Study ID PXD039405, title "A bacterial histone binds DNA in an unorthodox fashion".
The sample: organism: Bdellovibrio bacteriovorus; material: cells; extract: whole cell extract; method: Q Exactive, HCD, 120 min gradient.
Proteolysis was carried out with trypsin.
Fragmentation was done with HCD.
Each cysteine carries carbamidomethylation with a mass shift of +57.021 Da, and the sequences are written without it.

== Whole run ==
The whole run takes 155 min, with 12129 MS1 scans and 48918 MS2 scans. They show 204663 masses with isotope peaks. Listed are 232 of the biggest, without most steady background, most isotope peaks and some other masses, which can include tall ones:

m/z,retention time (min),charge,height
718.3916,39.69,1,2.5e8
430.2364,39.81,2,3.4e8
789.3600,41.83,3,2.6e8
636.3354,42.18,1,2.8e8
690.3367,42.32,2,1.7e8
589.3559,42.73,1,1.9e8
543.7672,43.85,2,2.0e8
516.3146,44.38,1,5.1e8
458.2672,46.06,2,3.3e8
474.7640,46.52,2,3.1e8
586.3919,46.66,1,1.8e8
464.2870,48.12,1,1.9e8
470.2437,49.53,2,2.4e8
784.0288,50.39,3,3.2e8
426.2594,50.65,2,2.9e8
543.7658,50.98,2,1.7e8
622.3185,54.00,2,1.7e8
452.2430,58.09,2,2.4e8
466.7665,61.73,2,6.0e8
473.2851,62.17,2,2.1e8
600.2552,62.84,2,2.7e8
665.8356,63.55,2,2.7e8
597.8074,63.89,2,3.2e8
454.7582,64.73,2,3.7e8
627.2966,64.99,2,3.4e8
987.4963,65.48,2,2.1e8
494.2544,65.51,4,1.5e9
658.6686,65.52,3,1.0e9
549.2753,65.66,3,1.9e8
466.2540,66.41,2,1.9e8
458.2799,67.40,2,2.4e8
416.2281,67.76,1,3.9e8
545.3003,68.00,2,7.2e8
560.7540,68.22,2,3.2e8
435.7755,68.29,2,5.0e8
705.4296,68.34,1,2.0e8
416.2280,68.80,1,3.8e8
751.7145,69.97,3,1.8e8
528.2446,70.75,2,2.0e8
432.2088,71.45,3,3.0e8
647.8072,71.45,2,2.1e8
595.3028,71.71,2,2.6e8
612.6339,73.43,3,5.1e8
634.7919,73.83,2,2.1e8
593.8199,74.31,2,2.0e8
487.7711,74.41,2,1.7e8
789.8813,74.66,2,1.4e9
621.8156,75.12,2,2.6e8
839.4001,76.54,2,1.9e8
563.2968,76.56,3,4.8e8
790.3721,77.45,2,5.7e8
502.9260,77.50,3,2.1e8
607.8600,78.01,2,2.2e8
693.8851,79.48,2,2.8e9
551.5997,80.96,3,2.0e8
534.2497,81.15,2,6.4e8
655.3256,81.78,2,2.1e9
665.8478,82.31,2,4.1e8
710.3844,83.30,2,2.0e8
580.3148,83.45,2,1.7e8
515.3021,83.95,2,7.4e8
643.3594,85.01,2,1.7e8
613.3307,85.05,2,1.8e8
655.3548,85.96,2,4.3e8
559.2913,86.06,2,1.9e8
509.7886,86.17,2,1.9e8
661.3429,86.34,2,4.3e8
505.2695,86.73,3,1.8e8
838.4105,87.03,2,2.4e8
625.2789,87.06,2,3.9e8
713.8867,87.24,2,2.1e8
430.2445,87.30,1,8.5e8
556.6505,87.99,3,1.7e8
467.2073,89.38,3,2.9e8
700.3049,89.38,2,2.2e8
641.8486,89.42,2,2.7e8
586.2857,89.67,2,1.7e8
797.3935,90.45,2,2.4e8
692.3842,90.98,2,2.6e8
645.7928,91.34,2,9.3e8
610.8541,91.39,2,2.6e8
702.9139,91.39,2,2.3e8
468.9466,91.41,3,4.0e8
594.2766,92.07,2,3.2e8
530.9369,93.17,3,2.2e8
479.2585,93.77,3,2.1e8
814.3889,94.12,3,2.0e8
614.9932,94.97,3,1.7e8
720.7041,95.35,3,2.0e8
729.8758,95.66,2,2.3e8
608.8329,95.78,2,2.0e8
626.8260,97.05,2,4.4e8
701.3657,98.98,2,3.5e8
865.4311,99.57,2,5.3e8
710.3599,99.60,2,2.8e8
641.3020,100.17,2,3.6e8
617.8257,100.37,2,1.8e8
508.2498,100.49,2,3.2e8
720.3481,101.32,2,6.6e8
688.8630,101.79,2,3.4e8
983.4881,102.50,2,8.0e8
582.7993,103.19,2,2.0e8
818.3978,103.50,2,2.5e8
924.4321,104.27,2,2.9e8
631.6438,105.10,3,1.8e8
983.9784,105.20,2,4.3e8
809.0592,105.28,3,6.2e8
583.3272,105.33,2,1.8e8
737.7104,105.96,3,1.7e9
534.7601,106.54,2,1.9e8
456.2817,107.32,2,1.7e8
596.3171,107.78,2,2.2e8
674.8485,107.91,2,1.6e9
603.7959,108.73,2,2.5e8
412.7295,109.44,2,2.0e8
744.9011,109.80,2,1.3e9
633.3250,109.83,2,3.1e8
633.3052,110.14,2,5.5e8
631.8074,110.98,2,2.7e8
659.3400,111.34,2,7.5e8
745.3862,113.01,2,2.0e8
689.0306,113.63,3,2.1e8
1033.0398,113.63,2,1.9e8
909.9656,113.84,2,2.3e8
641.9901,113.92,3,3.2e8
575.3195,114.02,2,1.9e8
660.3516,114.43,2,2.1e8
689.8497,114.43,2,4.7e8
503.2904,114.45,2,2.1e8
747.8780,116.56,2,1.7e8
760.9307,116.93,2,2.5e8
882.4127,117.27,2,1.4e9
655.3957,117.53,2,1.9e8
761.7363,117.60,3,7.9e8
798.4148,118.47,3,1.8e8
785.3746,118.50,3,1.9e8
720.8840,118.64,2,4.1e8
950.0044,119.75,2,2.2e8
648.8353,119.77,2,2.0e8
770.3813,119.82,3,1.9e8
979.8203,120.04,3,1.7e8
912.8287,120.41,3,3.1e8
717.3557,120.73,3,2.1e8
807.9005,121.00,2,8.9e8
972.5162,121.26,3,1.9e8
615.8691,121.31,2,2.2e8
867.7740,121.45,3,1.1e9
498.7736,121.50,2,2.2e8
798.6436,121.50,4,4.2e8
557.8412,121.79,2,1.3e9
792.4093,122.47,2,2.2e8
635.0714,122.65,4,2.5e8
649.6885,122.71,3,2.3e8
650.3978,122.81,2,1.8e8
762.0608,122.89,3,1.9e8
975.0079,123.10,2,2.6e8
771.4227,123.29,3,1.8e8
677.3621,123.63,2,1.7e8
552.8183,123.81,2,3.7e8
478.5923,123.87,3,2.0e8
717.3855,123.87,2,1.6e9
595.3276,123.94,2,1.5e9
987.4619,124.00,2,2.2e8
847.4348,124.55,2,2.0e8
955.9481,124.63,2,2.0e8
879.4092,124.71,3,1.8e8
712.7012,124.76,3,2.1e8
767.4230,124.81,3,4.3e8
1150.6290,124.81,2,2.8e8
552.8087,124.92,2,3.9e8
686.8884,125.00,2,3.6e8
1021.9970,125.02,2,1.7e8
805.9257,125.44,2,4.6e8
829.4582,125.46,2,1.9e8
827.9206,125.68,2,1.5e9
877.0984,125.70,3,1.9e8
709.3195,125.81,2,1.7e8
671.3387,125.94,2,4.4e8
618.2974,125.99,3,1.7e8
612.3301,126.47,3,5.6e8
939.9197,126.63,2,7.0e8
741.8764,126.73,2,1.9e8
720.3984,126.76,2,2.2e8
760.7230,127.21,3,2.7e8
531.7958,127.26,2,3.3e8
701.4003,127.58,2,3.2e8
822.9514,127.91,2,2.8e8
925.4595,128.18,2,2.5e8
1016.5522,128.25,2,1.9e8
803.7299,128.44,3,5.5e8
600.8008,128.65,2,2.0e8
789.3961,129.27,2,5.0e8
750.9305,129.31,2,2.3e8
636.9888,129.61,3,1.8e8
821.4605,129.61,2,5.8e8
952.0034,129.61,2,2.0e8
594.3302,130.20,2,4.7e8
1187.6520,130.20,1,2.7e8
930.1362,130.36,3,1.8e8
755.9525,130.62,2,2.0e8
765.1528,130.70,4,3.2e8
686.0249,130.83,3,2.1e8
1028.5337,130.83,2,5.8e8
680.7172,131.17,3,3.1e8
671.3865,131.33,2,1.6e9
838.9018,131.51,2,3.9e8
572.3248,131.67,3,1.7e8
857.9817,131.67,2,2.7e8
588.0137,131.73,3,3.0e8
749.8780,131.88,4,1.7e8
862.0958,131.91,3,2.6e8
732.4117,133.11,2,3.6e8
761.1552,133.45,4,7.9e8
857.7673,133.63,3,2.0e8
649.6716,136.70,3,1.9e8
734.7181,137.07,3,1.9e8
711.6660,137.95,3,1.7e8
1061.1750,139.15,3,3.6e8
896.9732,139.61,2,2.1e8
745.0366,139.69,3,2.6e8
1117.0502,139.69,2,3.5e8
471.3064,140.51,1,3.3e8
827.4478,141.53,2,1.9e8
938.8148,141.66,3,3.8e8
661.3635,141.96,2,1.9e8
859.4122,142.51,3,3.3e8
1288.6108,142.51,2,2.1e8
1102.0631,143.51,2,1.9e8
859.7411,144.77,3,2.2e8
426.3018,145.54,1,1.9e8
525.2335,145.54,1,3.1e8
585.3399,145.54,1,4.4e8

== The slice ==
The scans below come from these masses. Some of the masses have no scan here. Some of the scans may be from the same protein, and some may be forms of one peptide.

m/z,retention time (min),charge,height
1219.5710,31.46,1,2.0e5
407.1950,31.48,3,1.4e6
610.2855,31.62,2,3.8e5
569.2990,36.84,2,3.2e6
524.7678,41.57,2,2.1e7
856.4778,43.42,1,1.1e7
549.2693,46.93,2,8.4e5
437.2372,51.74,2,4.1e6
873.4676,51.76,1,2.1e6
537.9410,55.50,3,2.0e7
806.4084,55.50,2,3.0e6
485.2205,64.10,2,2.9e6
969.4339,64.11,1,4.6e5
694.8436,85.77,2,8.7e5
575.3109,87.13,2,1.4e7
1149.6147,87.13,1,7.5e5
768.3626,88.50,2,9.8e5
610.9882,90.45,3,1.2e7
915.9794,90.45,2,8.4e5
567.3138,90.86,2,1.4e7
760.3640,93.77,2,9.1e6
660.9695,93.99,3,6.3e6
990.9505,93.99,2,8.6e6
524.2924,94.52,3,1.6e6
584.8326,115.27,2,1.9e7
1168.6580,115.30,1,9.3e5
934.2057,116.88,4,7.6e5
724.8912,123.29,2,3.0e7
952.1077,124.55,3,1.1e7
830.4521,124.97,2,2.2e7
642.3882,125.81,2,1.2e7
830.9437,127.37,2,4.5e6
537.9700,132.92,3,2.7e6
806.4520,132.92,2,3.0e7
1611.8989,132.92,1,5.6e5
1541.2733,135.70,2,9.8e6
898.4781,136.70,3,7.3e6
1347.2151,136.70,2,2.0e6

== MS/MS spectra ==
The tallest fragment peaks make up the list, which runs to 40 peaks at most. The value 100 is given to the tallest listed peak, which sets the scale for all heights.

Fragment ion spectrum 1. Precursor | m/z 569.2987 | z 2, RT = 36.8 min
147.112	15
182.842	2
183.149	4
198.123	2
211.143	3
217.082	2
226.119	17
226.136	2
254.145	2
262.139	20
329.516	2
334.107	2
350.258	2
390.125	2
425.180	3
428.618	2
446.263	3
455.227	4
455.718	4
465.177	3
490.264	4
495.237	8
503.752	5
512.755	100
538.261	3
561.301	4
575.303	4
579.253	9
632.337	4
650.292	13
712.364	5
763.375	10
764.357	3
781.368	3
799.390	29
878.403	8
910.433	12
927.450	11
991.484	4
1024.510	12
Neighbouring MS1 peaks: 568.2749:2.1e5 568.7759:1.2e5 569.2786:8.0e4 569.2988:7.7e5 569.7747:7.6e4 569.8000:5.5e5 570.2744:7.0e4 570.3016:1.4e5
Suggested sequence: IPQSHEAIDK (99%)
Protein: Beta-ketoacyl-[acyl-carrier-protein] synthase III (fabH, Q6MLJ5)
Fragment assignments: 147.112 y1, 262.139 y2, 446.263 y4, 575.303 y5, 712.364 y6, 799.390 y7, 927.450 y8, 1024.510 y9, 512.755 y9++, 211.143 b2, 763.375 b7, 991.484 b9, 910.433 y8-NH3, 455.227 y8-H2O++, 455.718 y8-NH3++, 503.752 y9-H2O++, 183.149 a2, 198.123 int PQ-CO, 226.119 int PQ, 425.180 int SHEA, 579.253 int PQSHE, 650.292 int PQSHEA

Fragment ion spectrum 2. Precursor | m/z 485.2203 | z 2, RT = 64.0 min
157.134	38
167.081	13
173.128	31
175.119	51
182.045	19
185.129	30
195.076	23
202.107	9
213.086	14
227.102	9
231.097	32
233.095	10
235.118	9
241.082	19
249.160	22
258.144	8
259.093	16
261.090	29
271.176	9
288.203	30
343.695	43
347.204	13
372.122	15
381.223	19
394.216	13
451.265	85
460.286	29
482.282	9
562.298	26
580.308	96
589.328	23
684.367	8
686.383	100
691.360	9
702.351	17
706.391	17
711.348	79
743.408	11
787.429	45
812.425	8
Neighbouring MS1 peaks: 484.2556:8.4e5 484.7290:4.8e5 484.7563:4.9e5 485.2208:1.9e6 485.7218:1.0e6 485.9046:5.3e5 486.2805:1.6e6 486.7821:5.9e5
Suggested sequence: EEMEYIR (99%)
Protein: 2-oxoisovalerate dehydrogenase subunit alpha (Bd0972, Q6MP90)
Fragment assignments: 175.119 y1, 288.203 y2, 451.265 y3, 580.308 y4, 711.348 y5, 259.093 b2, 271.176 y2-NH3, 562.298 y4-H2O, 241.082 b2-H2O, 372.122 b3-H2O, 231.097 a2, 233.095 int EM-CO, 261.090 int EM

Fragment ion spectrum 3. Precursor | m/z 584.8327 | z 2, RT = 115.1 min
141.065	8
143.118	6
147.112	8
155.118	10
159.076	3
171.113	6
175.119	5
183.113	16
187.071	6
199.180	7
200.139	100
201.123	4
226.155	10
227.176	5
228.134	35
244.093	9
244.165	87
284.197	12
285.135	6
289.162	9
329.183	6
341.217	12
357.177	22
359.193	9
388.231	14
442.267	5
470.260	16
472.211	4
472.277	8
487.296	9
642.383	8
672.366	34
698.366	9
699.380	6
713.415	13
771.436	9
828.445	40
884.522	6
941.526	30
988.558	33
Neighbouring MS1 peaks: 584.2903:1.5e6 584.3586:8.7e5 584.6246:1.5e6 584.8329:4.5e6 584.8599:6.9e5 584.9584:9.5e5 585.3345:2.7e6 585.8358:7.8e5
Suggested sequence: NLIDAGILDPK (99%)
Protein: 2-oxoisovalerate dehydrogenase subunit alpha (Bd0972, Q6MP90)
Fragment assignments: 147.112 y1, 244.165 y2, 359.193 y3, 472.277 y4, 642.383 y6, 713.415 y7, 828.445 y8, 941.526 y9, 228.134 b2, 341.217 b3, 226.155 y2-H2O, 200.139 a2, 143.118 int GI-CO, 171.113 int GI, 199.180 int LI-CO, 227.176 int LI, 244.093 int DAG, 284.197 int GIL, 357.177 int IDAG
Probable co-eluting peptide: ADYEFHPGFSLVVGGR, charge 3, m/z 584.29; its peaks: 175.119 y1, 187.071 b2, 289.162 y3, 388.231 y4, 487.296 y5, 988.558 y10

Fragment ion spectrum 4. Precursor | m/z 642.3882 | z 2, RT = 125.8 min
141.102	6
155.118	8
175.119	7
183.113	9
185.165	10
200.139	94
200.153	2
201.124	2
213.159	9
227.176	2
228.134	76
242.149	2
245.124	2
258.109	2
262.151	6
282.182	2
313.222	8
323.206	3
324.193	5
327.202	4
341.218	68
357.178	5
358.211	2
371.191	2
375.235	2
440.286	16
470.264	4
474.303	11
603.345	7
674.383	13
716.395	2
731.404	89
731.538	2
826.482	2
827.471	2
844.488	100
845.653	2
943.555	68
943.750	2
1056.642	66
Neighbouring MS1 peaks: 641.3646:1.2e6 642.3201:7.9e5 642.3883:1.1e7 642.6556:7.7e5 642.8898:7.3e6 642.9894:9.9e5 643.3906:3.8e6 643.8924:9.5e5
Suggested sequence: NILVIGAEVLSR (99%)
Protein: Beta-ketoacyl-[acyl-carrier-protein] synthase III (fabH, Q6MLJ5)
Fragment assignments: 175.119 y1, 262.151 y2, 375.235 y3, 474.303 y4, 603.345 y5, 674.383 y6, 731.404 y7, 844.488 y8, 943.555 y9, 1056.642 y10, 228.134 b2, 341.218 b3, 440.286 b4, 245.124 y2-NH3, 358.211 y3-NH3, 826.482 y8-H2O, 323.206 b3-H2O, 324.193 b3-NH3, 200.139 a2, 313.222 a3, 183.113 int LS-H2O, 185.165 int LV-CO, 201.124 int LS, 213.159 int LV, 227.176 int IL, 242.149 int IGA, 258.109 int GAE, 357.178 int GAEV, 371.191 int IGAE

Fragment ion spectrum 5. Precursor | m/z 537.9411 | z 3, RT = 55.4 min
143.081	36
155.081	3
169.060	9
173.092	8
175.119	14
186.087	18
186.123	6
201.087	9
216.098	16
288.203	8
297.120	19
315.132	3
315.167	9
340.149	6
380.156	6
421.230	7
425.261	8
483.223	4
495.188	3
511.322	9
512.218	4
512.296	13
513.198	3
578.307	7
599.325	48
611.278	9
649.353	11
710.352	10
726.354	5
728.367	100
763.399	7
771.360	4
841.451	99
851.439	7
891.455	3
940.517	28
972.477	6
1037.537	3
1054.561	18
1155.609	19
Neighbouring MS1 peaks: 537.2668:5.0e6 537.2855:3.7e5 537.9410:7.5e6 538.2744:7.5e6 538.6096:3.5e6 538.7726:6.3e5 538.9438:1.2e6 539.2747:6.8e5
Suggested sequence: AAEGQTNVIESSHLR (99%)
Protein: Beta-ketoacyl-[acyl-carrier-protein] synthase III (fabH, Q6MLJ5)
Fragment assignments: 175.119 y1, 288.203 y2, 425.261 y3, 512.296 y4, 599.325 y5, 728.367 y6, 841.451 y7, 421.230 y7++, 940.517 y8, 1054.561 y9, 1155.609 y10, 578.307 y10++, 143.081 b2, 771.360 b8, 710.352 y6-H2O, 1037.537 y9-NH3, 173.092 int AE-CO, 186.087 int GQ, 201.087 int AE, 216.098 int TN, 297.120 int EGQ-H2O, 315.132 int EGQ, 315.167 int TNV

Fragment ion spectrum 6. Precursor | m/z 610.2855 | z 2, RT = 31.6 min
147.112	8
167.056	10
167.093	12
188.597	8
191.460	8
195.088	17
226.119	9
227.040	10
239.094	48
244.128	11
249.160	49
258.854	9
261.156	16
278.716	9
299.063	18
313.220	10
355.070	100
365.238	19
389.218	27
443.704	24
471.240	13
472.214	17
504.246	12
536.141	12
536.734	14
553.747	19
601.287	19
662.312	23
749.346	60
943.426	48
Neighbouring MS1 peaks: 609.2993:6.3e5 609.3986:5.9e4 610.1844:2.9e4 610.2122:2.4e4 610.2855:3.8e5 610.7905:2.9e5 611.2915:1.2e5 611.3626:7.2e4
Suggested sequence: LYGHSSADGANK (90%)
Protein: 2-oxoisovalerate dehydrogenase subunit alpha (Bd0972, Q6MP90)
Fragment assignments: 147.112 y1, 261.156 y2, 389.218 y4, 504.246 y5, 662.312 y7, 749.346 y8, 443.704 y9++, 943.426 y10, 472.214 y10++, 553.747 y11++, 471.240 b4, 244.128 y2-NH3, 249.160 a2, 601.287 p-H2O++, 167.093 int GH-CO, 195.088 int GH

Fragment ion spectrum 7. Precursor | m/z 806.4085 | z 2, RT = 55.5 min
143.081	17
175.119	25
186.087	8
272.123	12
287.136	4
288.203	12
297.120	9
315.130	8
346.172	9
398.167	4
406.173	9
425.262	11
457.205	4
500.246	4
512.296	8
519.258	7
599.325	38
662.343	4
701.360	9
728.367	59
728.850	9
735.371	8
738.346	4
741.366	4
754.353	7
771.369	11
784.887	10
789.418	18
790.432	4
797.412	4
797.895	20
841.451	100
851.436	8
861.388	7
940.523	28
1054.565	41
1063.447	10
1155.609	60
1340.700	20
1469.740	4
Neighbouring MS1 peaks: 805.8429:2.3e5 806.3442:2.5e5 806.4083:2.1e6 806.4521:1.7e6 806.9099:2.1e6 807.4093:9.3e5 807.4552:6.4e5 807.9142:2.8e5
Same neutral mass as scan 5, at another charge and at about the same time. The peaks in common include that scan's y3, y4, y5, y6, y7, y8, y9 and y10.
Suggested sequence: AAEGQTNVIESSHLR (99%)
Protein: Beta-ketoacyl-[acyl-carrier-protein] synthase III (fabH, Q6MLJ5)
Fragment assignments: 175.119 y1, 288.203 y2, 425.262 y3, 512.296 y4, 599.325 y5, 728.367 y6, 841.451 y7, 940.523 y8, 1054.565 y9, 1155.609 y10, 1340.700 y12, 1469.740 y13, 735.371 y13++, 143.081 b2, 272.123 b3, 457.205 b5, 771.369 b8, 662.343 y12-NH3++, 797.412 p-H2O++, 797.895 p-NH3++, 186.087 int GQ, 287.136 int GQT, 297.120 int EGQ-H2O, 315.130 int EGQ

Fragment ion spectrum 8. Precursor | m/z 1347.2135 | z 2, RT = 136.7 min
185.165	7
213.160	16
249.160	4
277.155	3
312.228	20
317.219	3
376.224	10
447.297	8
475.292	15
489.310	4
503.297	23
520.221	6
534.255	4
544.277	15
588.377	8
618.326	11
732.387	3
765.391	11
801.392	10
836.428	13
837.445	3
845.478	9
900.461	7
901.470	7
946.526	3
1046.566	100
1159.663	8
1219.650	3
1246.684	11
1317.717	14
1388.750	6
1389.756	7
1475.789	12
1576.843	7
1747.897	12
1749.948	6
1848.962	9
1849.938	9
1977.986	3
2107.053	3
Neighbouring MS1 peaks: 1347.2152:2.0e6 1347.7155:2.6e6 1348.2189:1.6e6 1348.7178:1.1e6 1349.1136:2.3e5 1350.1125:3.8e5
Suggested sequence: VIVYLQETGNTSAASIPLAFDWAVK (99%)
Protein: Beta-ketoacyl-[acyl-carrier-protein] synthase III (fabH, Q6MLJ5)
Fragment assignments: 317.219 y3, 503.297 y4, 618.326 y5, 765.391 y6, 836.428 y7, 1046.566 y9, 1159.663 y10, 1246.684 y11, 1317.717 y12, 1388.750 y13, 1475.789 y14, 1576.843 y15, 1747.897 y17, 1848.962 y18, 1977.986 y19, 213.160 b2, 312.228 b3, 475.292 b4, 588.377 b5, 845.478 b7, 946.526 b8, 185.165 a2, 447.297 a4, 249.160 int YL-CO, 277.155 int YL, 376.224 int IVY, 489.310 int IVYL, 520.221 int AFDW, 534.255 int YLQE, 544.277 int PLAFD, 1389.756 y13 isotope

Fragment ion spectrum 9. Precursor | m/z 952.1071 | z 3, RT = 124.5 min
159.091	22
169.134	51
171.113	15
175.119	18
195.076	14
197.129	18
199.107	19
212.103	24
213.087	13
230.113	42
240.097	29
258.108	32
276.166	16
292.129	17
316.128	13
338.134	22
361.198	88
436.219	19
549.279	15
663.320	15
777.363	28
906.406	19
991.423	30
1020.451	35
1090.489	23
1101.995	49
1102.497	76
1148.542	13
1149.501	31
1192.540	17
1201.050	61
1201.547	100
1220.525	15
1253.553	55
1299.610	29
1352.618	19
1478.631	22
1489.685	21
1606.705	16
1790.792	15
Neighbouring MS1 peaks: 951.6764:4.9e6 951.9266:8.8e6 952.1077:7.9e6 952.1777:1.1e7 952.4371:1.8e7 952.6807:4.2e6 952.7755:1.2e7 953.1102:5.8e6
Suggested sequence: QEPVPTPESVWDHVYVNSENADWR (90%)
Protein: 2-oxoisovalerate dehydrogenase subunit alpha (Bd0972, Q6MP90)
Fragment assignments: 175.119 y1, 361.198 y2, 991.423 y8, 1090.489 y9, 1253.553 y10, 1352.618 y11, 1489.685 y12, 1790.792 y14, 1101.995 y18++, 1201.050 y20++, 258.108 b2, 1192.540 y20-NH3++, 240.097 b2-H2O, 338.134 b3-NH3, 436.219 b4-H2O, 230.113 a2, 169.134 int PV-CO, 171.113 int PT-CO, 197.129 int PV, 199.107 int PT, 159.091 immonium W, 1102.497 y18++ isotope, 1201.547 y20++ isotope
Probable co-eluting peptide: GETQVTDQLTGYGQWEYQIQGNSAENENNSWTR, charge 4, m/z 951.67; its peaks: 276.166 y2, 549.279 y4, 663.320 y5, 777.363 y6, 906.406 y7, 1020.451 y8, 1220.525 y10, 1478.631 y13

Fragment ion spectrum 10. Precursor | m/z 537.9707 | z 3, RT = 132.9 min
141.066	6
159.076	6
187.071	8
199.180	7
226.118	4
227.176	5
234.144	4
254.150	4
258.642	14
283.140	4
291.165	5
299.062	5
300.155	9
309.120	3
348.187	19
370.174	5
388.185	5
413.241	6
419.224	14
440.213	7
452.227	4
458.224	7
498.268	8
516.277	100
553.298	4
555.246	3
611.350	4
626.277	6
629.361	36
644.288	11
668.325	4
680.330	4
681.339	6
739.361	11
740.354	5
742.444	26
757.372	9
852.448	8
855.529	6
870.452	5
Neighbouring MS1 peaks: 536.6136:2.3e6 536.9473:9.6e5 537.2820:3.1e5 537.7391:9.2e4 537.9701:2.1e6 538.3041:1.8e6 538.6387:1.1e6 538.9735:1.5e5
Suggested sequence: ADGTLADLLILPAGGSK (99%)
Protein: Beta-ketoacyl-[acyl-carrier-protein] synthase III (fabH, Q6MLJ5)
Fragment assignments: 234.144 y2, 291.165 y3, 348.187 y4, 419.224 y5, 516.277 y6, 258.642 y6++, 629.361 y7, 742.444 y8, 855.529 y9, 187.071 b2, 458.224 b5, 644.288 b7, 757.372 b8, 870.452 b9, 498.268 y6-H2O, 611.350 y7-H2O, 440.213 b5-H2O, 626.277 b7-H2O, 739.361 b8-H2O, 852.448 b9-H2O, 159.076 a2, 199.180 int LL-CO, 226.118 int PAG, 227.176 int LL, 283.140 int PAGG, 300.155 int LAD, 370.174 int PAGGS, 413.241 int LADL

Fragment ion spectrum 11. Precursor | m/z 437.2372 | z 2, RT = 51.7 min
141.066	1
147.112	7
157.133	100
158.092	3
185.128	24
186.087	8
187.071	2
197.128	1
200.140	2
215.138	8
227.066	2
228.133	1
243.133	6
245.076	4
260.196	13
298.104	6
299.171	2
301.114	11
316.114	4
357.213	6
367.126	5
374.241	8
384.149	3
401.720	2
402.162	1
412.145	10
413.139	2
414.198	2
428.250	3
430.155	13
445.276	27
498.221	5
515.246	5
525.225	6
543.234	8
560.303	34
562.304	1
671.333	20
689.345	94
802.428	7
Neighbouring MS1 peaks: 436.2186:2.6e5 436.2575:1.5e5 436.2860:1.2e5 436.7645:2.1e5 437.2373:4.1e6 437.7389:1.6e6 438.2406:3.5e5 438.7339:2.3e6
Suggested sequence: ALEDANLK (99%)
Protein: Beta-ketoacyl-[acyl-carrier-protein] synthase III (fabH, Q6MLJ5)
Fragment assignments: 147.112 y1, 260.196 y2, 374.241 y3, 445.276 y4, 560.303 y5, 689.345 y6, 802.428 y7, 401.720 y7++, 185.128 b2, 357.213 y3-NH3, 428.250 y4-NH3, 671.333 y6-H2O, 157.133 a2, 158.092 int AN-CO, 186.087 int AN, 187.071 int DA, 200.140 int NL-CO, 215.138 int LE-CO, 227.066 int ED-H2O, 228.133 int NL, 243.133 int LE, 245.076 int ED, 298.104 int EDA-H2O, 299.171 int ANL, 301.114 int DAN, 316.114 int EDA, 414.198 int DANL, 430.155 int EDAN

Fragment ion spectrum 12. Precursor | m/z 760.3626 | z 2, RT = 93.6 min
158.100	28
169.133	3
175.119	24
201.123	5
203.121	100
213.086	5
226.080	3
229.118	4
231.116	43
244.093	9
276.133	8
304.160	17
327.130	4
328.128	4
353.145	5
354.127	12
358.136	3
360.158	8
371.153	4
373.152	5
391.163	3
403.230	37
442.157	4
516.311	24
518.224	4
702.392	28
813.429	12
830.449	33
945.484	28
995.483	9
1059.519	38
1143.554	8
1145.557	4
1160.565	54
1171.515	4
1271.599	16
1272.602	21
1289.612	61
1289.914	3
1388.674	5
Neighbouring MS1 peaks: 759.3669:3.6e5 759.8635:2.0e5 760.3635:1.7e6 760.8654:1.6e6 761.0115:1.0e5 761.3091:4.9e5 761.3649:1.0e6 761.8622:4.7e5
Suggested sequence: MVETNDQWIVER (99%)
Protein: Beta-ketoacyl-[acyl-carrier-protein] synthase III (fabH, Q6MLJ5)
Fragment assignments: 175.119 y1, 304.160 y2, 403.230 y3, 516.311 y4, 702.392 y5, 830.449 y6, 945.484 y7, 1059.519 y8, 1160.565 y9, 1289.612 y10, 1388.674 y11, 231.116 b2, 360.158 b3, 813.429 y6-NH3, 1271.599 y10-H2O, 203.121 a2, 201.123 int VE-CO, 229.118 int VE, 244.093 int DQ, 358.136 int NDQ, 1272.602 y10-H2O isotope

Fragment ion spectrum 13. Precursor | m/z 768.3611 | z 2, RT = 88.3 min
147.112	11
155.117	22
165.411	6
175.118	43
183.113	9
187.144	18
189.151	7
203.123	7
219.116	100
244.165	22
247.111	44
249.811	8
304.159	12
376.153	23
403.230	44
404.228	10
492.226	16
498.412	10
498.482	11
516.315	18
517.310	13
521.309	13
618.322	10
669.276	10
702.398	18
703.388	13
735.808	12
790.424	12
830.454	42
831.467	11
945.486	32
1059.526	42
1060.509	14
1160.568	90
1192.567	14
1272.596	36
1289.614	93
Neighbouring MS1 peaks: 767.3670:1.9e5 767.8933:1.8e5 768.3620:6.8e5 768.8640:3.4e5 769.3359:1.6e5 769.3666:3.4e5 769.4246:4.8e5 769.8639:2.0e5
Against scan 12, this peptide measures about 16.00 Da heavier. Recurring here: that scan's y3, y4, y5, y6, y7, y8, y9 and y10. Shifted by that mass: that scan's b2 to 247.111, b3 to 376.153.
Suggested sequence: M[Oxidation]VETNDQWIVER (99%)
Protein: Beta-ketoacyl-[acyl-carrier-protein] synthase III (fabH, Q6MLJ5)
Fragment assignments: 175.118 y1, 304.159 y2, 403.230 y3, 516.315 y4, 702.398 y5, 830.454 y6, 945.486 y7, 1059.526 y8, 1160.568 y9, 1289.614 y10, 247.111 b2, 376.153 b3, 1272.596 y10-NH3, 183.113 b2-CH4SO, 219.116 a2

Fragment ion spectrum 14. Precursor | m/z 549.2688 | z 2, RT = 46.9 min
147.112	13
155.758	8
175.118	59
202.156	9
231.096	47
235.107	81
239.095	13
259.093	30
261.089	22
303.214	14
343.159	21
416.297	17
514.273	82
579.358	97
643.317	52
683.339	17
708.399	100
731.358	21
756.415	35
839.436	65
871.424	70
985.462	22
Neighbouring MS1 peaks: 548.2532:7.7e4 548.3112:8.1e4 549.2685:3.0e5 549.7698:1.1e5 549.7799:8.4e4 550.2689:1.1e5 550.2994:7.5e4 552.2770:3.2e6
Against scan 2, the neutral mass is about 128.10 Da heavier. Shared peaks include that scan's b2. Moved by the same mass: scan 2's y1 to 303.214 (y2 here), y2 to 416.297 (y3 here), y3 to 579.358 (y4 here), y4 to 708.399 (y5 here), y5 to 839.436 (y6 here).
Suggested sequence: EEMEYIRK (99%)
Protein: 2-oxoisovalerate dehydrogenase subunit alpha (Bd0972, Q6MP90)
Fragment assignments: 147.112 y1, 303.214 y2, 416.297 y3, 579.358 y4, 708.399 y5, 839.436 y6, 259.093 b2, 231.096 a2, 261.089 int EM

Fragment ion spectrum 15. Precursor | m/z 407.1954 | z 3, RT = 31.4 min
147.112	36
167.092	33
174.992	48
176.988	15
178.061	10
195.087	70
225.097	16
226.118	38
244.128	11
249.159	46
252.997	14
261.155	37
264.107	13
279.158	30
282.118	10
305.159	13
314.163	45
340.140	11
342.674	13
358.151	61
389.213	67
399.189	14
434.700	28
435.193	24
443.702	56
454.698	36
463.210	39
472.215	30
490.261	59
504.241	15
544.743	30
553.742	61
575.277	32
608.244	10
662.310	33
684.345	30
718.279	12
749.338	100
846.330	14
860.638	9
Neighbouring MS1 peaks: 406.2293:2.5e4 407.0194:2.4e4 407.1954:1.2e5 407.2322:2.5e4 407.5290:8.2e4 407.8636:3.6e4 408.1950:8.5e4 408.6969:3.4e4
Same neutral mass as scan 6, at another charge and at about the same time. Recurring here: scan 6's y2, y4, y5, y7, y8, y9++, y10++ and y11++.
Suggested sequence: LYGHSSADGANK (99%)
Protein: 2-oxoisovalerate dehydrogenase subunit alpha (Bd0972, Q6MP90)
Fragment assignments: 147.112 y1, 261.155 y2, 389.213 y4, 504.241 y5, 575.277 y6, 662.310 y7, 749.338 y8, 443.702 y9++, 472.215 y10++, 553.742 y11++, 244.128 y2-NH3, 434.700 y9-H2O++, 435.193 y9-NH3++, 463.210 y10-H2O++, 544.743 y11-H2O++, 249.159 a2, 167.092 int GH-CO, 195.087 int GH, 225.097 int HS, 264.107 int GHS-H2O, 282.118 int GHS, 358.151 int YGH

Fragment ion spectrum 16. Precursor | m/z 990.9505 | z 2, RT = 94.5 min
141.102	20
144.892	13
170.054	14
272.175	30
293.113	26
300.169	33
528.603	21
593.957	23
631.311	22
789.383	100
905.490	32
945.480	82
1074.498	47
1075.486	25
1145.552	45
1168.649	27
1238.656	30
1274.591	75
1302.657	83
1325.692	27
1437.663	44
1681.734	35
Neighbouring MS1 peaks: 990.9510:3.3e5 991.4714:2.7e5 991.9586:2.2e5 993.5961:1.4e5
Suggested sequence: IWEDYEAEGVSAQEQAR (99%)
Protein: 2-oxoisovalerate dehydrogenase subunit alpha (Bd0972, Q6MP90)
Fragment assignments: 631.311 y5, 789.383 y7, 945.480 y9, 1074.498 y10, 1145.552 y11, 1274.591 y12, 1437.663 y13, 1681.734 y15, 300.169 b2, 272.175 a2, 293.113 int YE

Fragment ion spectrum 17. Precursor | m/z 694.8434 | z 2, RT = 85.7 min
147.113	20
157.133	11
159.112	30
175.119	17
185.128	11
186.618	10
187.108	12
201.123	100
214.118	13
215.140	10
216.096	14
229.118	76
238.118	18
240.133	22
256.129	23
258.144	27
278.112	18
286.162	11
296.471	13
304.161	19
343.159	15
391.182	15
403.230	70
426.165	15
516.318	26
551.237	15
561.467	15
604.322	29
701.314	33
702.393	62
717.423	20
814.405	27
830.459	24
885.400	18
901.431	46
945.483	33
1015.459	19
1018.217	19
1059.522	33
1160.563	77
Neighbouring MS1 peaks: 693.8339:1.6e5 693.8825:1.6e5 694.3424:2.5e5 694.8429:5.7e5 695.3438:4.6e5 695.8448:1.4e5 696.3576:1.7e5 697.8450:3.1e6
Compared with scan 12, this peptide measures about 131.04 Da lighter. Shared peaks include that scan's y2, y3, y4, y5, y6, y7, y8 and y9. Moved by the same mass: that scan's b3 to 229.118 (b2 here).
Suggested sequence: VETNDQWIVER (99%)
Protein: Beta-ketoacyl-[acyl-carrier-protein] synthase III (fabH, Q6MLJ5)
Fragment assignments: 175.119 y1, 304.161 y2, 403.230 y3, 516.318 y4, 702.393 y5, 830.459 y6, 945.483 y7, 1059.522 y8, 1160.563 y9, 229.118 b2, 201.123 a2, 216.096 int TN

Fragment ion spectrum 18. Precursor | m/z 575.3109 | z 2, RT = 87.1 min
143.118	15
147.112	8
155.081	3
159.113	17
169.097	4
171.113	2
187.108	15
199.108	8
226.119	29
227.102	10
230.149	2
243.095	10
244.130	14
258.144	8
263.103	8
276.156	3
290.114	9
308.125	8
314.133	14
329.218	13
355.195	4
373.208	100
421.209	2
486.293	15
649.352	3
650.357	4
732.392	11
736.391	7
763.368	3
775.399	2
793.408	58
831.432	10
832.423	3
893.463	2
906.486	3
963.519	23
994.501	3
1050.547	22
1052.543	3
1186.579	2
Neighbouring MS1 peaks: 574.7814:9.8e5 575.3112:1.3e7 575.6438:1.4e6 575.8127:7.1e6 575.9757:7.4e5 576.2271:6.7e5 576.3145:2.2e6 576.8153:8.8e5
Suggested sequence: VSGIGSYLPEK (99%)
Protein: Beta-ketoacyl-[acyl-carrier-protein] synthase III (fabH, Q6MLJ5)
Fragment assignments: 147.112 y1, 276.156 y2, 373.208 y3, 486.293 y4, 649.352 y5, 736.391 y6, 793.408 y7, 906.486 y8, 963.519 y9, 1050.547 y10, 187.108 b2, 244.130 b3, 258.144 y2-H2O, 355.195 y3-H2O, 775.399 y7-H2O, 169.097 b2-H2O, 226.119 b3-H2O, 159.113 a2, 143.118 int GI-CO, 171.113 int GI, 199.108 int PE-CO, 227.102 int PE, 290.114 int GSY-H2O, 308.125 int GSY, 421.209 int IGSY

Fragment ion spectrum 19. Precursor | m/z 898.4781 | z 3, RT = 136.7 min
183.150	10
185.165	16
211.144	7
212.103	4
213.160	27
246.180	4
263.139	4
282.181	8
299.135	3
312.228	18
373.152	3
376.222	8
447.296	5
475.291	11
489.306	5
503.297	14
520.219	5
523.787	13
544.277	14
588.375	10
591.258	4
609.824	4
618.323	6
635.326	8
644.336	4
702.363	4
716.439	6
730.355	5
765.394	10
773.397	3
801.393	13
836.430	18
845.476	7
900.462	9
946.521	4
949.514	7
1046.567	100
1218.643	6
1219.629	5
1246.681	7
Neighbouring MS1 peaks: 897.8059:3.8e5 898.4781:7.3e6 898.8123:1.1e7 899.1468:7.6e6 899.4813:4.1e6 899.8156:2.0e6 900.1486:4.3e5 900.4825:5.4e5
Same neutral mass as scan 8, at another charge and at about the same time. Recurring here: scan 8's b7, b8, y4, y5, y6, y7, y9 and y11.
Suggested sequence: VIVYLQETGNTSAASIPLAFDWAVK (99%)
Protein: Beta-ketoacyl-[acyl-carrier-protein] synthase III (fabH, Q6MLJ5)
Fragment assignments: 246.180 y2, 503.297 y4, 618.323 y5, 765.394 y6, 836.430 y7, 949.514 y8, 1046.567 y9, 523.787 y9++, 1246.681 y11, 213.160 b2, 312.228 b3, 475.291 b4, 588.375 b5, 716.439 b6, 845.476 b7, 946.521 b8, 1218.643 b11, 185.165 a2, 447.296 a4, 183.150 int IP-CO, 211.144 int IP, 263.139 int VY, 282.181 int PLA, 373.152 int DWA, 376.222 int IVY, 489.306 int IVYL, 520.219 int AFDW, 544.277 int PLAFD, 730.355 int PLAFDW

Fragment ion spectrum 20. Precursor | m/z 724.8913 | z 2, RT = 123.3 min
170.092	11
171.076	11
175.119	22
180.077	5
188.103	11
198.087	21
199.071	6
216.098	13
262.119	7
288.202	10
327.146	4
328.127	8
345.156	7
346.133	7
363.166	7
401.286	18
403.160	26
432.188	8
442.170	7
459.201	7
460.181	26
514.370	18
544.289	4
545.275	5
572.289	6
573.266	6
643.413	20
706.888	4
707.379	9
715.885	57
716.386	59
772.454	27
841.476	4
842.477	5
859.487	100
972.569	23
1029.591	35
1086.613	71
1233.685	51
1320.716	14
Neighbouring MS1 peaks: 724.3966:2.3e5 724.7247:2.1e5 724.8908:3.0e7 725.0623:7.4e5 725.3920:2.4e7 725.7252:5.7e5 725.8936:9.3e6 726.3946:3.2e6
Suggested sequence: QSFGGLSEEILLR (99%)
Protein: 2-oxoisovalerate dehydrogenase subunit alpha (Bd0972, Q6MP90)
Fragment assignments: 175.119 y1, 288.202 y2, 401.286 y3, 514.370 y4, 643.413 y5, 772.454 y6, 859.487 y7, 972.569 y8, 1029.591 y9, 1086.613 y10, 1233.685 y11, 1320.716 y12, 216.098 b2, 363.166 b3, 841.476 y7-H2O, 198.087 b2-H2O, 199.071 b2-NH3, 345.156 b3-H2O, 403.160 b4-NH3, 459.201 b5-H2O, 460.181 b5-NH3, 573.266 b6-NH3, 188.103 a2, 715.885 p-H2O++, 262.119 int FGG, 716.386 p-H2O++ isotope

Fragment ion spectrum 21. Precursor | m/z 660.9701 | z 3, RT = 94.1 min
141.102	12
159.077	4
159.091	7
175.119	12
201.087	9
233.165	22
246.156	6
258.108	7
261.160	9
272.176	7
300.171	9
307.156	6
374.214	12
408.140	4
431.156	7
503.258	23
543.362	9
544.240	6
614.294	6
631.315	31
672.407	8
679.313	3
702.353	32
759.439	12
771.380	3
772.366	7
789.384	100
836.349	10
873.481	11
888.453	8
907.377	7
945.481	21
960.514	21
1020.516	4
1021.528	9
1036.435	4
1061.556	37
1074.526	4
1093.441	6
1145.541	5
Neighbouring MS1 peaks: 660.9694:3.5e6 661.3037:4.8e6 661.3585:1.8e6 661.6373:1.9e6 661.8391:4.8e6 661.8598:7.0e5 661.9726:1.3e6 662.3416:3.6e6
The same neutral mass as scan 16, in a different charge state and at about the same time. Recurring here: scan 16's b2, y5, y7, y9 and y11.
Suggested sequence: IWEDYEAEGVSAQEQAR (99%)
Protein: 2-oxoisovalerate dehydrogenase subunit alpha (Bd0972, Q6MP90)
Fragment assignments: 175.119 y1, 246.156 y2, 374.214 y3, 503.258 y4, 631.315 y5, 702.353 y6, 789.384 y7, 888.453 y8, 945.481 y9, 1074.526 y10, 1145.541 y11, 300.171 b2, 544.240 b4, 836.349 b6, 907.377 b7, 1036.435 b8, 1093.441 b9, 614.294 y5-NH3, 307.156 y5-H2O++, 771.380 y7-H2O, 772.366 y7-NH3, 272.176 a2, 159.077 int SA, 201.087 int EA, 258.108 int QE, 408.140 int EDY, 431.156 int WED, 159.091 immonium W

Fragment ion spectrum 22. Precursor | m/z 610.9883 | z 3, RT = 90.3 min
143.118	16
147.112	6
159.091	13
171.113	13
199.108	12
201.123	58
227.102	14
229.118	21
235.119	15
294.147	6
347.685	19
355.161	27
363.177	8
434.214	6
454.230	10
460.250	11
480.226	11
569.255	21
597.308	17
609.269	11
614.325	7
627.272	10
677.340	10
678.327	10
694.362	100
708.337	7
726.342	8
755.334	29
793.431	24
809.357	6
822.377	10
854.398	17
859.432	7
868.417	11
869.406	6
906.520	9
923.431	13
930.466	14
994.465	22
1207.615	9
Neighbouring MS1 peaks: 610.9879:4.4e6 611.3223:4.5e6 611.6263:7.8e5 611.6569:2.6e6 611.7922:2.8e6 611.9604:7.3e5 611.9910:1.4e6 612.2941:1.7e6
Suggested sequence: VAPEQVDWIVPHQANK (99%)
Protein: Beta-ketoacyl-[acyl-carrier-protein] synthase III (fabH, Q6MLJ5)
Fragment assignments: 147.112 y1, 460.250 y4, 597.308 y5, 694.362 y6, 347.685 y6++, 793.431 y7, 906.520 y8, 1207.615 y10, 171.113 b2, 677.340 y6-NH3, 143.118 a2, 355.161 int PEQ, 363.177 int PHQ, 434.214 int PHQA, 454.230 int PEQV, 569.255 int PEQVD, 755.334 int PEQVDW, 159.091 immonium W

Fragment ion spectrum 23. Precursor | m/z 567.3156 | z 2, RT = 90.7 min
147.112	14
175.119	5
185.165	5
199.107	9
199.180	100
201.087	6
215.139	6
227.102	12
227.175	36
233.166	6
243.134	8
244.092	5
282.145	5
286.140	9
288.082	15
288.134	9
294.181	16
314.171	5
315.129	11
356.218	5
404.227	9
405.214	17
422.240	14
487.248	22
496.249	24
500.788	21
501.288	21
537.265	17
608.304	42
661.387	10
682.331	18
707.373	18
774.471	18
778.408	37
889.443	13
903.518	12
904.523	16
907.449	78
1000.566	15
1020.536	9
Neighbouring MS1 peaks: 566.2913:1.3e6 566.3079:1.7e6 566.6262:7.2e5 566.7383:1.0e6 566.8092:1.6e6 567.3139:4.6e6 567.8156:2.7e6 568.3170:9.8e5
Suggested sequence: IIEAVADQFK (99%)
Protein: Beta-ketoacyl-[acyl-carrier-protein] synthase III (fabH, Q6MLJ5)
Fragment assignments: 147.112 y1, 294.181 y2, 422.240 y3, 537.265 y4, 608.304 y5, 707.373 y6, 778.408 y7, 907.449 y8, 1020.536 y9, 227.175 b2, 356.218 b3, 404.227 y3-H2O, 405.214 y3-NH3, 889.443 y8-H2O, 199.180 a2, 201.087 int EA, 215.139 int IE-CO, 243.134 int IE, 244.092 int DQ, 286.140 int VAD, 314.171 int IEA, 315.129 int ADQ
Probable co-eluting peptide: MPELSQISVK, charge 2, m/z 566.31; its peaks: 661.387 y6, 774.471 y7, 903.518 y8, 1000.566 y9

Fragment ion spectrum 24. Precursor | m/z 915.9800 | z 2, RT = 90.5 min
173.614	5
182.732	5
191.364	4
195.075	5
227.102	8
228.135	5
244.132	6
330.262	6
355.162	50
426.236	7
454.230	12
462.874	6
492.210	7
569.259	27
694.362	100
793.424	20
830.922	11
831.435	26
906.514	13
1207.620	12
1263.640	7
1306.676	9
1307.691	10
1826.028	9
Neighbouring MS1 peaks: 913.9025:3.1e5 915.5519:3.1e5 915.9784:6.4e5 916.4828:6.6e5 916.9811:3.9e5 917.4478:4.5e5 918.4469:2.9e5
The same neutral mass as scan 22, in a different charge state and at about the same time. Shared peaks include that scan's y6, y7, y8 and y10.
Suggested sequence: VAPEQVDWIVPHQANK (90%)
Protein: Beta-ketoacyl-[acyl-carrier-protein] synthase III (fabH, Q6MLJ5)
Fragment assignments: 694.362 y6, 793.424 y7, 906.514 y8, 1207.620 y10, 1306.676 y11, 830.922 y14++, 244.132 y2-NH3, 227.102 int PE, 228.135 int QV, 355.162 int PEQ, 454.230 int PEQV, 569.259 int PEQVD, 1307.691 y11 isotope

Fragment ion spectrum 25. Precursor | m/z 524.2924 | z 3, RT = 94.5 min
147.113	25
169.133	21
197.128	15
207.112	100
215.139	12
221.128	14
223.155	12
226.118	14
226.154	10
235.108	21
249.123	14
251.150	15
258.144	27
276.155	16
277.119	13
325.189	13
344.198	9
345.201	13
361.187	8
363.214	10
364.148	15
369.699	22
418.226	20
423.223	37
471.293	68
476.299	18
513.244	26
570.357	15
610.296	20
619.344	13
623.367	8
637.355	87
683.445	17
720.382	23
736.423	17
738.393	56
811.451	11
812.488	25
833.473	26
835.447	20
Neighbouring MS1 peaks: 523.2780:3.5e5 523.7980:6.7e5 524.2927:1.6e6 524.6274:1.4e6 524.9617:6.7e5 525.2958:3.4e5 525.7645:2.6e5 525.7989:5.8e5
Suggested sequence: KPHLFDPVLTFEK (99%)
Protein: 2-oxoisovalerate dehydrogenase subunit alpha (Bd0972, Q6MP90)
Fragment assignments: 147.113 y1, 276.155 y2, 423.223 y3, 637.355 y5, 736.423 y6, 833.473 y7, 226.154 b2, 363.214 b3, 476.299 b4, 623.367 b5, 738.393 b6, 369.699 b6++, 835.447 b7, 418.226 b7++, 258.144 y2-H2O, 619.344 y5-H2O, 345.201 b3-H2O, 720.382 b6-H2O, 361.187 b6-NH3++, 169.133 int PV-CO, 197.128 int PV, 215.139 int LT, 221.128 int TF-CO, 223.155 int HL-CO, 249.123 int TF, 251.150 int HL, 277.119 int FE, 513.244 int HLFD, 610.296 int PHLFD

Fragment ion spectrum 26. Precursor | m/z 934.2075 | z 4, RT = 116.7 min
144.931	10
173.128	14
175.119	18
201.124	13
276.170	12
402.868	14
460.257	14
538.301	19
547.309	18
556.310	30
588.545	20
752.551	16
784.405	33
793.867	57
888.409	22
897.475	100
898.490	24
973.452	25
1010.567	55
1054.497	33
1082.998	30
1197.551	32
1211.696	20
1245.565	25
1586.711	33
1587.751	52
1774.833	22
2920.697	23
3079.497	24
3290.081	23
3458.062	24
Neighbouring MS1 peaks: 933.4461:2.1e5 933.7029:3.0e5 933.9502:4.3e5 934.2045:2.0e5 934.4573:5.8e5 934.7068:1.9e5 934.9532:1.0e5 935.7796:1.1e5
Suggested sequence: KGQELPMLITVQNN[Deamidated]GYGISTPYEGQHGETNIADR with an M+2 precursor (70%); alternatively KGQELPMLITVQN[Deamidated]NGYGISTPYEGQHGETNIADR with an M+2 precursor (10%)
Protein: 2-oxoisovalerate dehydrogenase subunit alpha (Bd0972, Q6MP90)
Fragment assignments, taking the likeliest candidate: 175.119 y1, 1197.551 y11, 1586.711 y14, 793.867 y14++, 1774.833 y16, 1054.497 y19++, 1082.998 y20++, 3079.497 y28, 556.310 b5, 784.405 b7, 897.475 b8, 1010.567 b9, 538.301 b5-H2O, 547.309 b10-H2O++, 173.128 int TV-CO, 201.124 int TV

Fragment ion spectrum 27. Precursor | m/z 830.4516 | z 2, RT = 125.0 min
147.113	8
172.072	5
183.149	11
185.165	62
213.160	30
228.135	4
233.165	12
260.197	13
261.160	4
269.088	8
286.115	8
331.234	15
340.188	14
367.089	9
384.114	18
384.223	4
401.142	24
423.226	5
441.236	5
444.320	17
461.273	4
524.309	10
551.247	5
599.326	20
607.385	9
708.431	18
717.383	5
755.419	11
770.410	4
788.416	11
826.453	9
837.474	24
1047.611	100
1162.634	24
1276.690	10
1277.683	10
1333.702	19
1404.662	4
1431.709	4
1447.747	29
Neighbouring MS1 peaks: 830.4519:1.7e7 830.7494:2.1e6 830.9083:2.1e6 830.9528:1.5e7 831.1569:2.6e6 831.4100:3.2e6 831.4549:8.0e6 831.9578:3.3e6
Suggested sequence: VINGNDPIETYLALK (99%)
Protein: 2-oxoisovalerate dehydrogenase subunit alpha (Bd0972, Q6MP90)
Fragment assignments: 147.113 y1, 260.197 y2, 331.234 y3, 444.320 y4, 607.385 y5, 708.431 y6, 837.474 y7, 1047.611 y9, 524.309 y9++, 1162.634 y10, 1276.690 y11, 1333.702 y12, 1447.747 y13, 213.160 b2, 384.223 b4, 185.165 a2, 172.072 int NG, 228.135 int IN, 286.115 int NGN, 340.188 int PIE, 401.142 int NGND, 441.236 int PIET, 717.383 int PIETYL, 1277.683 y11 isotope

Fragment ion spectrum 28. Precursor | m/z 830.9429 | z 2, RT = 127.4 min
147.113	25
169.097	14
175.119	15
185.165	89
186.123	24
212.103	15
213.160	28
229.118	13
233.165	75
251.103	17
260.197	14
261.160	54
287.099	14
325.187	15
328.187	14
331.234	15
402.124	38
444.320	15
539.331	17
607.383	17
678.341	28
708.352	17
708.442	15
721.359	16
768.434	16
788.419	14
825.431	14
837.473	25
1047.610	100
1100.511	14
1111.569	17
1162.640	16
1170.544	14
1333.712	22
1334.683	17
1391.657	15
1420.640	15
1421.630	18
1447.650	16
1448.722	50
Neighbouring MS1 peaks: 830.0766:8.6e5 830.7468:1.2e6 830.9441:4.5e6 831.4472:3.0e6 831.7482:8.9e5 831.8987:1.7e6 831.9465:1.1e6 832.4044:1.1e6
Compared with scan 27, the neutral mass is about 0.98 Da heavier. Recurring here: that scan's y2, y3, y4, y5, y7, y9, y10 and y12. Shifted by that mass: that scan's y13 to 1448.722.
Suggested sequence: VIN[Deamidated]GNDPIETYLALK (95%)
Protein: 2-oxoisovalerate dehydrogenase subunit alpha (Bd0972, Q6MP90)
Fragment assignments: 147.113 y1, 260.197 y2, 331.234 y3, 444.320 y4, 607.383 y5, 837.473 y7, 1047.610 y9, 1162.640 y10, 1333.712 y12, 1448.722 y13, 213.160 b2, 328.187 b3, 185.165 a2, 229.118 int IN[Deamidated], 287.099 int N[Deamidated]GN, 402.124 int N[Deamidated]GND

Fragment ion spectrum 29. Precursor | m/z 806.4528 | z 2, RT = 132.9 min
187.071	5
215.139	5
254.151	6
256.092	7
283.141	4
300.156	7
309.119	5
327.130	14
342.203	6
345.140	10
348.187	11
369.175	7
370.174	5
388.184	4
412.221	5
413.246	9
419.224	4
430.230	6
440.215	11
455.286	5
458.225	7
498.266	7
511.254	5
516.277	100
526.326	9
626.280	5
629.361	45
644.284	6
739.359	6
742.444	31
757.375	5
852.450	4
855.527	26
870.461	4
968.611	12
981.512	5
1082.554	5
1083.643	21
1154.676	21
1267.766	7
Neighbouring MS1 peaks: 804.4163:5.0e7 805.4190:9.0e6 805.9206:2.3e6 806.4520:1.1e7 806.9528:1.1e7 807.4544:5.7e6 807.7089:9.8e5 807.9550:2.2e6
Same neutral mass as scan 10, in a different charge state and at about the same time. Recurring here: scan 10's b8, b9, y4, y5, y6, y7, y8 and y9.
Suggested sequence: ADGTLADLLILPAGGSK (99%)
Protein: Beta-ketoacyl-[acyl-carrier-protein] synthase III (fabH, Q6MLJ5)
Fragment assignments: 348.187 y4, 419.224 y5, 516.277 y6, 629.361 y7, 742.444 y8, 855.527 y9, 968.611 y10, 1083.643 y11, 1154.676 y12, 1267.766 y13, 187.071 b2, 345.140 b4, 458.225 b5, 644.284 b7, 757.375 b8, 870.461 b9, 498.266 y6-H2O, 327.130 b4-H2O, 440.215 b5-H2O, 511.254 b6-H2O, 626.280 b7-H2O, 739.359 b8-H2O, 852.450 b9-H2O, 430.230 a5, 215.139 int TL, 283.141 int PAGG, 300.156 int LAD, 342.203 int DLL, 370.174 int PAGGS, 455.286 int DLLI

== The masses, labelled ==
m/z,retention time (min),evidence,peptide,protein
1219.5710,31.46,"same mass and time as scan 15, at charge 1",LYGHSSADGANK,2-oxoisovalerate dehydrogenase subunit alpha (Q6MP90)
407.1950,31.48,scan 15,LYGHSSADGANK,2-oxoisovalerate dehydrogenase subunit alpha (Q6MP90)
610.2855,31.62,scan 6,LYGHSSADGANK,2-oxoisovalerate dehydrogenase subunit alpha (Q6MP90)
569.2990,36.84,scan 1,IPQSHEAIDK,fabH
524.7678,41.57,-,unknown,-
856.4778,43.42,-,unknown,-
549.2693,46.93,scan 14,EEMEYIRK,2-oxoisovalerate dehydrogenase subunit alpha (Q6MP90)
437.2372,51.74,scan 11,ALEDANLK,fabH
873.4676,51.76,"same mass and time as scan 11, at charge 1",ALEDANLK,fabH
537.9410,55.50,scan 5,AAEGQTNVIESSHLR,fabH
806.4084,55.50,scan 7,AAEGQTNVIESSHLR,fabH
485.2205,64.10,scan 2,EEMEYIR,2-oxoisovalerate dehydrogenase subunit alpha (Q6MP90)
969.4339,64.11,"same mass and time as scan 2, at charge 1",EEMEYIR,2-oxoisovalerate dehydrogenase subunit alpha (Q6MP90)
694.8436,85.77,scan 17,VETNDQWIVER,fabH
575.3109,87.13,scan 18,VSGIGSYLPEK,fabH
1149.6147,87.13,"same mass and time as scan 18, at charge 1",VSGIGSYLPEK,fabH
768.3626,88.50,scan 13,M[Oxidation]VETNDQWIVER,fabH
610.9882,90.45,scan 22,VAPEQVDWIVPHQANK,fabH
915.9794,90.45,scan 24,VAPEQVDWIVPHQANK,fabH
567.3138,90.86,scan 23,IIEAVADQFK,fabH
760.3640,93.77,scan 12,MVETNDQWIVER,fabH
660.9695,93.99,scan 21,IWEDYEAEGVSAQEQAR,2-oxoisovalerate dehydrogenase subunit alpha (Q6MP90)
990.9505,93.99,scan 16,IWEDYEAEGVSAQEQAR,2-oxoisovalerate dehydrogenase subunit alpha (Q6MP90)
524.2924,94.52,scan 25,KPHLFDPVLTFEK,2-oxoisovalerate dehydrogenase subunit alpha (Q6MP90)
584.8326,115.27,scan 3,NLIDAGILDPK,2-oxoisovalerate dehydrogenase subunit alpha (Q6MP90)
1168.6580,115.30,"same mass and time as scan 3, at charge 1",NLIDAGILDPK,2-oxoisovalerate dehydrogenase subunit alpha (Q6MP90)
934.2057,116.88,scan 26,KGQELPMLITVQNN[Deamidated]GYGISTPYEGQHGETNIADR with an M+2 precursor (uncertain),2-oxoisovalerate dehydrogenase subunit alpha (Q6MP90)
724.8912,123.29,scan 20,QSFGGLSEEILLR,2-oxoisovalerate dehydrogenase subunit alpha (Q6MP90)
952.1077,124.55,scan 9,QEPVPTPESVWDHVYVNSENADWR,2-oxoisovalerate dehydrogenase subunit alpha (Q6MP90)
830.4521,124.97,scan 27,VINGNDPIETYLALK,2-oxoisovalerate dehydrogenase subunit alpha (Q6MP90)
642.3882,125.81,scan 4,NILVIGAEVLSR,fabH
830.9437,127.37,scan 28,VIN[Deamidated]GNDPIETYLALK,2-oxoisovalerate dehydrogenase subunit alpha (Q6MP90)
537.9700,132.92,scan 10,ADGTLADLLILPAGGSK,fabH
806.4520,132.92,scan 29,ADGTLADLLILPAGGSK,fabH
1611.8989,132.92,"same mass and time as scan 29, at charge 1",ADGTLADLLILPAGGSK,fabH
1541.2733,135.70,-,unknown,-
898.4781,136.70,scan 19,VIVYLQETGNTSAASIPLAFDWAVK,fabH
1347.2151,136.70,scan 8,VIVYLQETGNTSAASIPLAFDWAVK,fabH

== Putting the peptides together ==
- Scans 1, 4, 5, 7, 8, 10, 11, 12, 13, 17, 18, 19, 22, 23, 24 and 29: 11 peptides of Beta-ketoacyl-[acyl-carrier-protein] synthase III (fabH, Q6MLJ5). These scans cover residues 9-19, 29-40, 66-73, 137-148, 173-214, 247-262, 264-273 and 279-303 of its 331 residues.
- Scans 2, 3, 6, 9, 14, 15, 16, 20, 21, 25, 26, 27 and 28: 10 peptides of 2-oxoisovalerate dehydrogenase subunit alpha (Bd0972, Q6MP90). These scans cover residues 45-57, 215-248, 258-280, 294-329 and 334-374 of its 376 residues.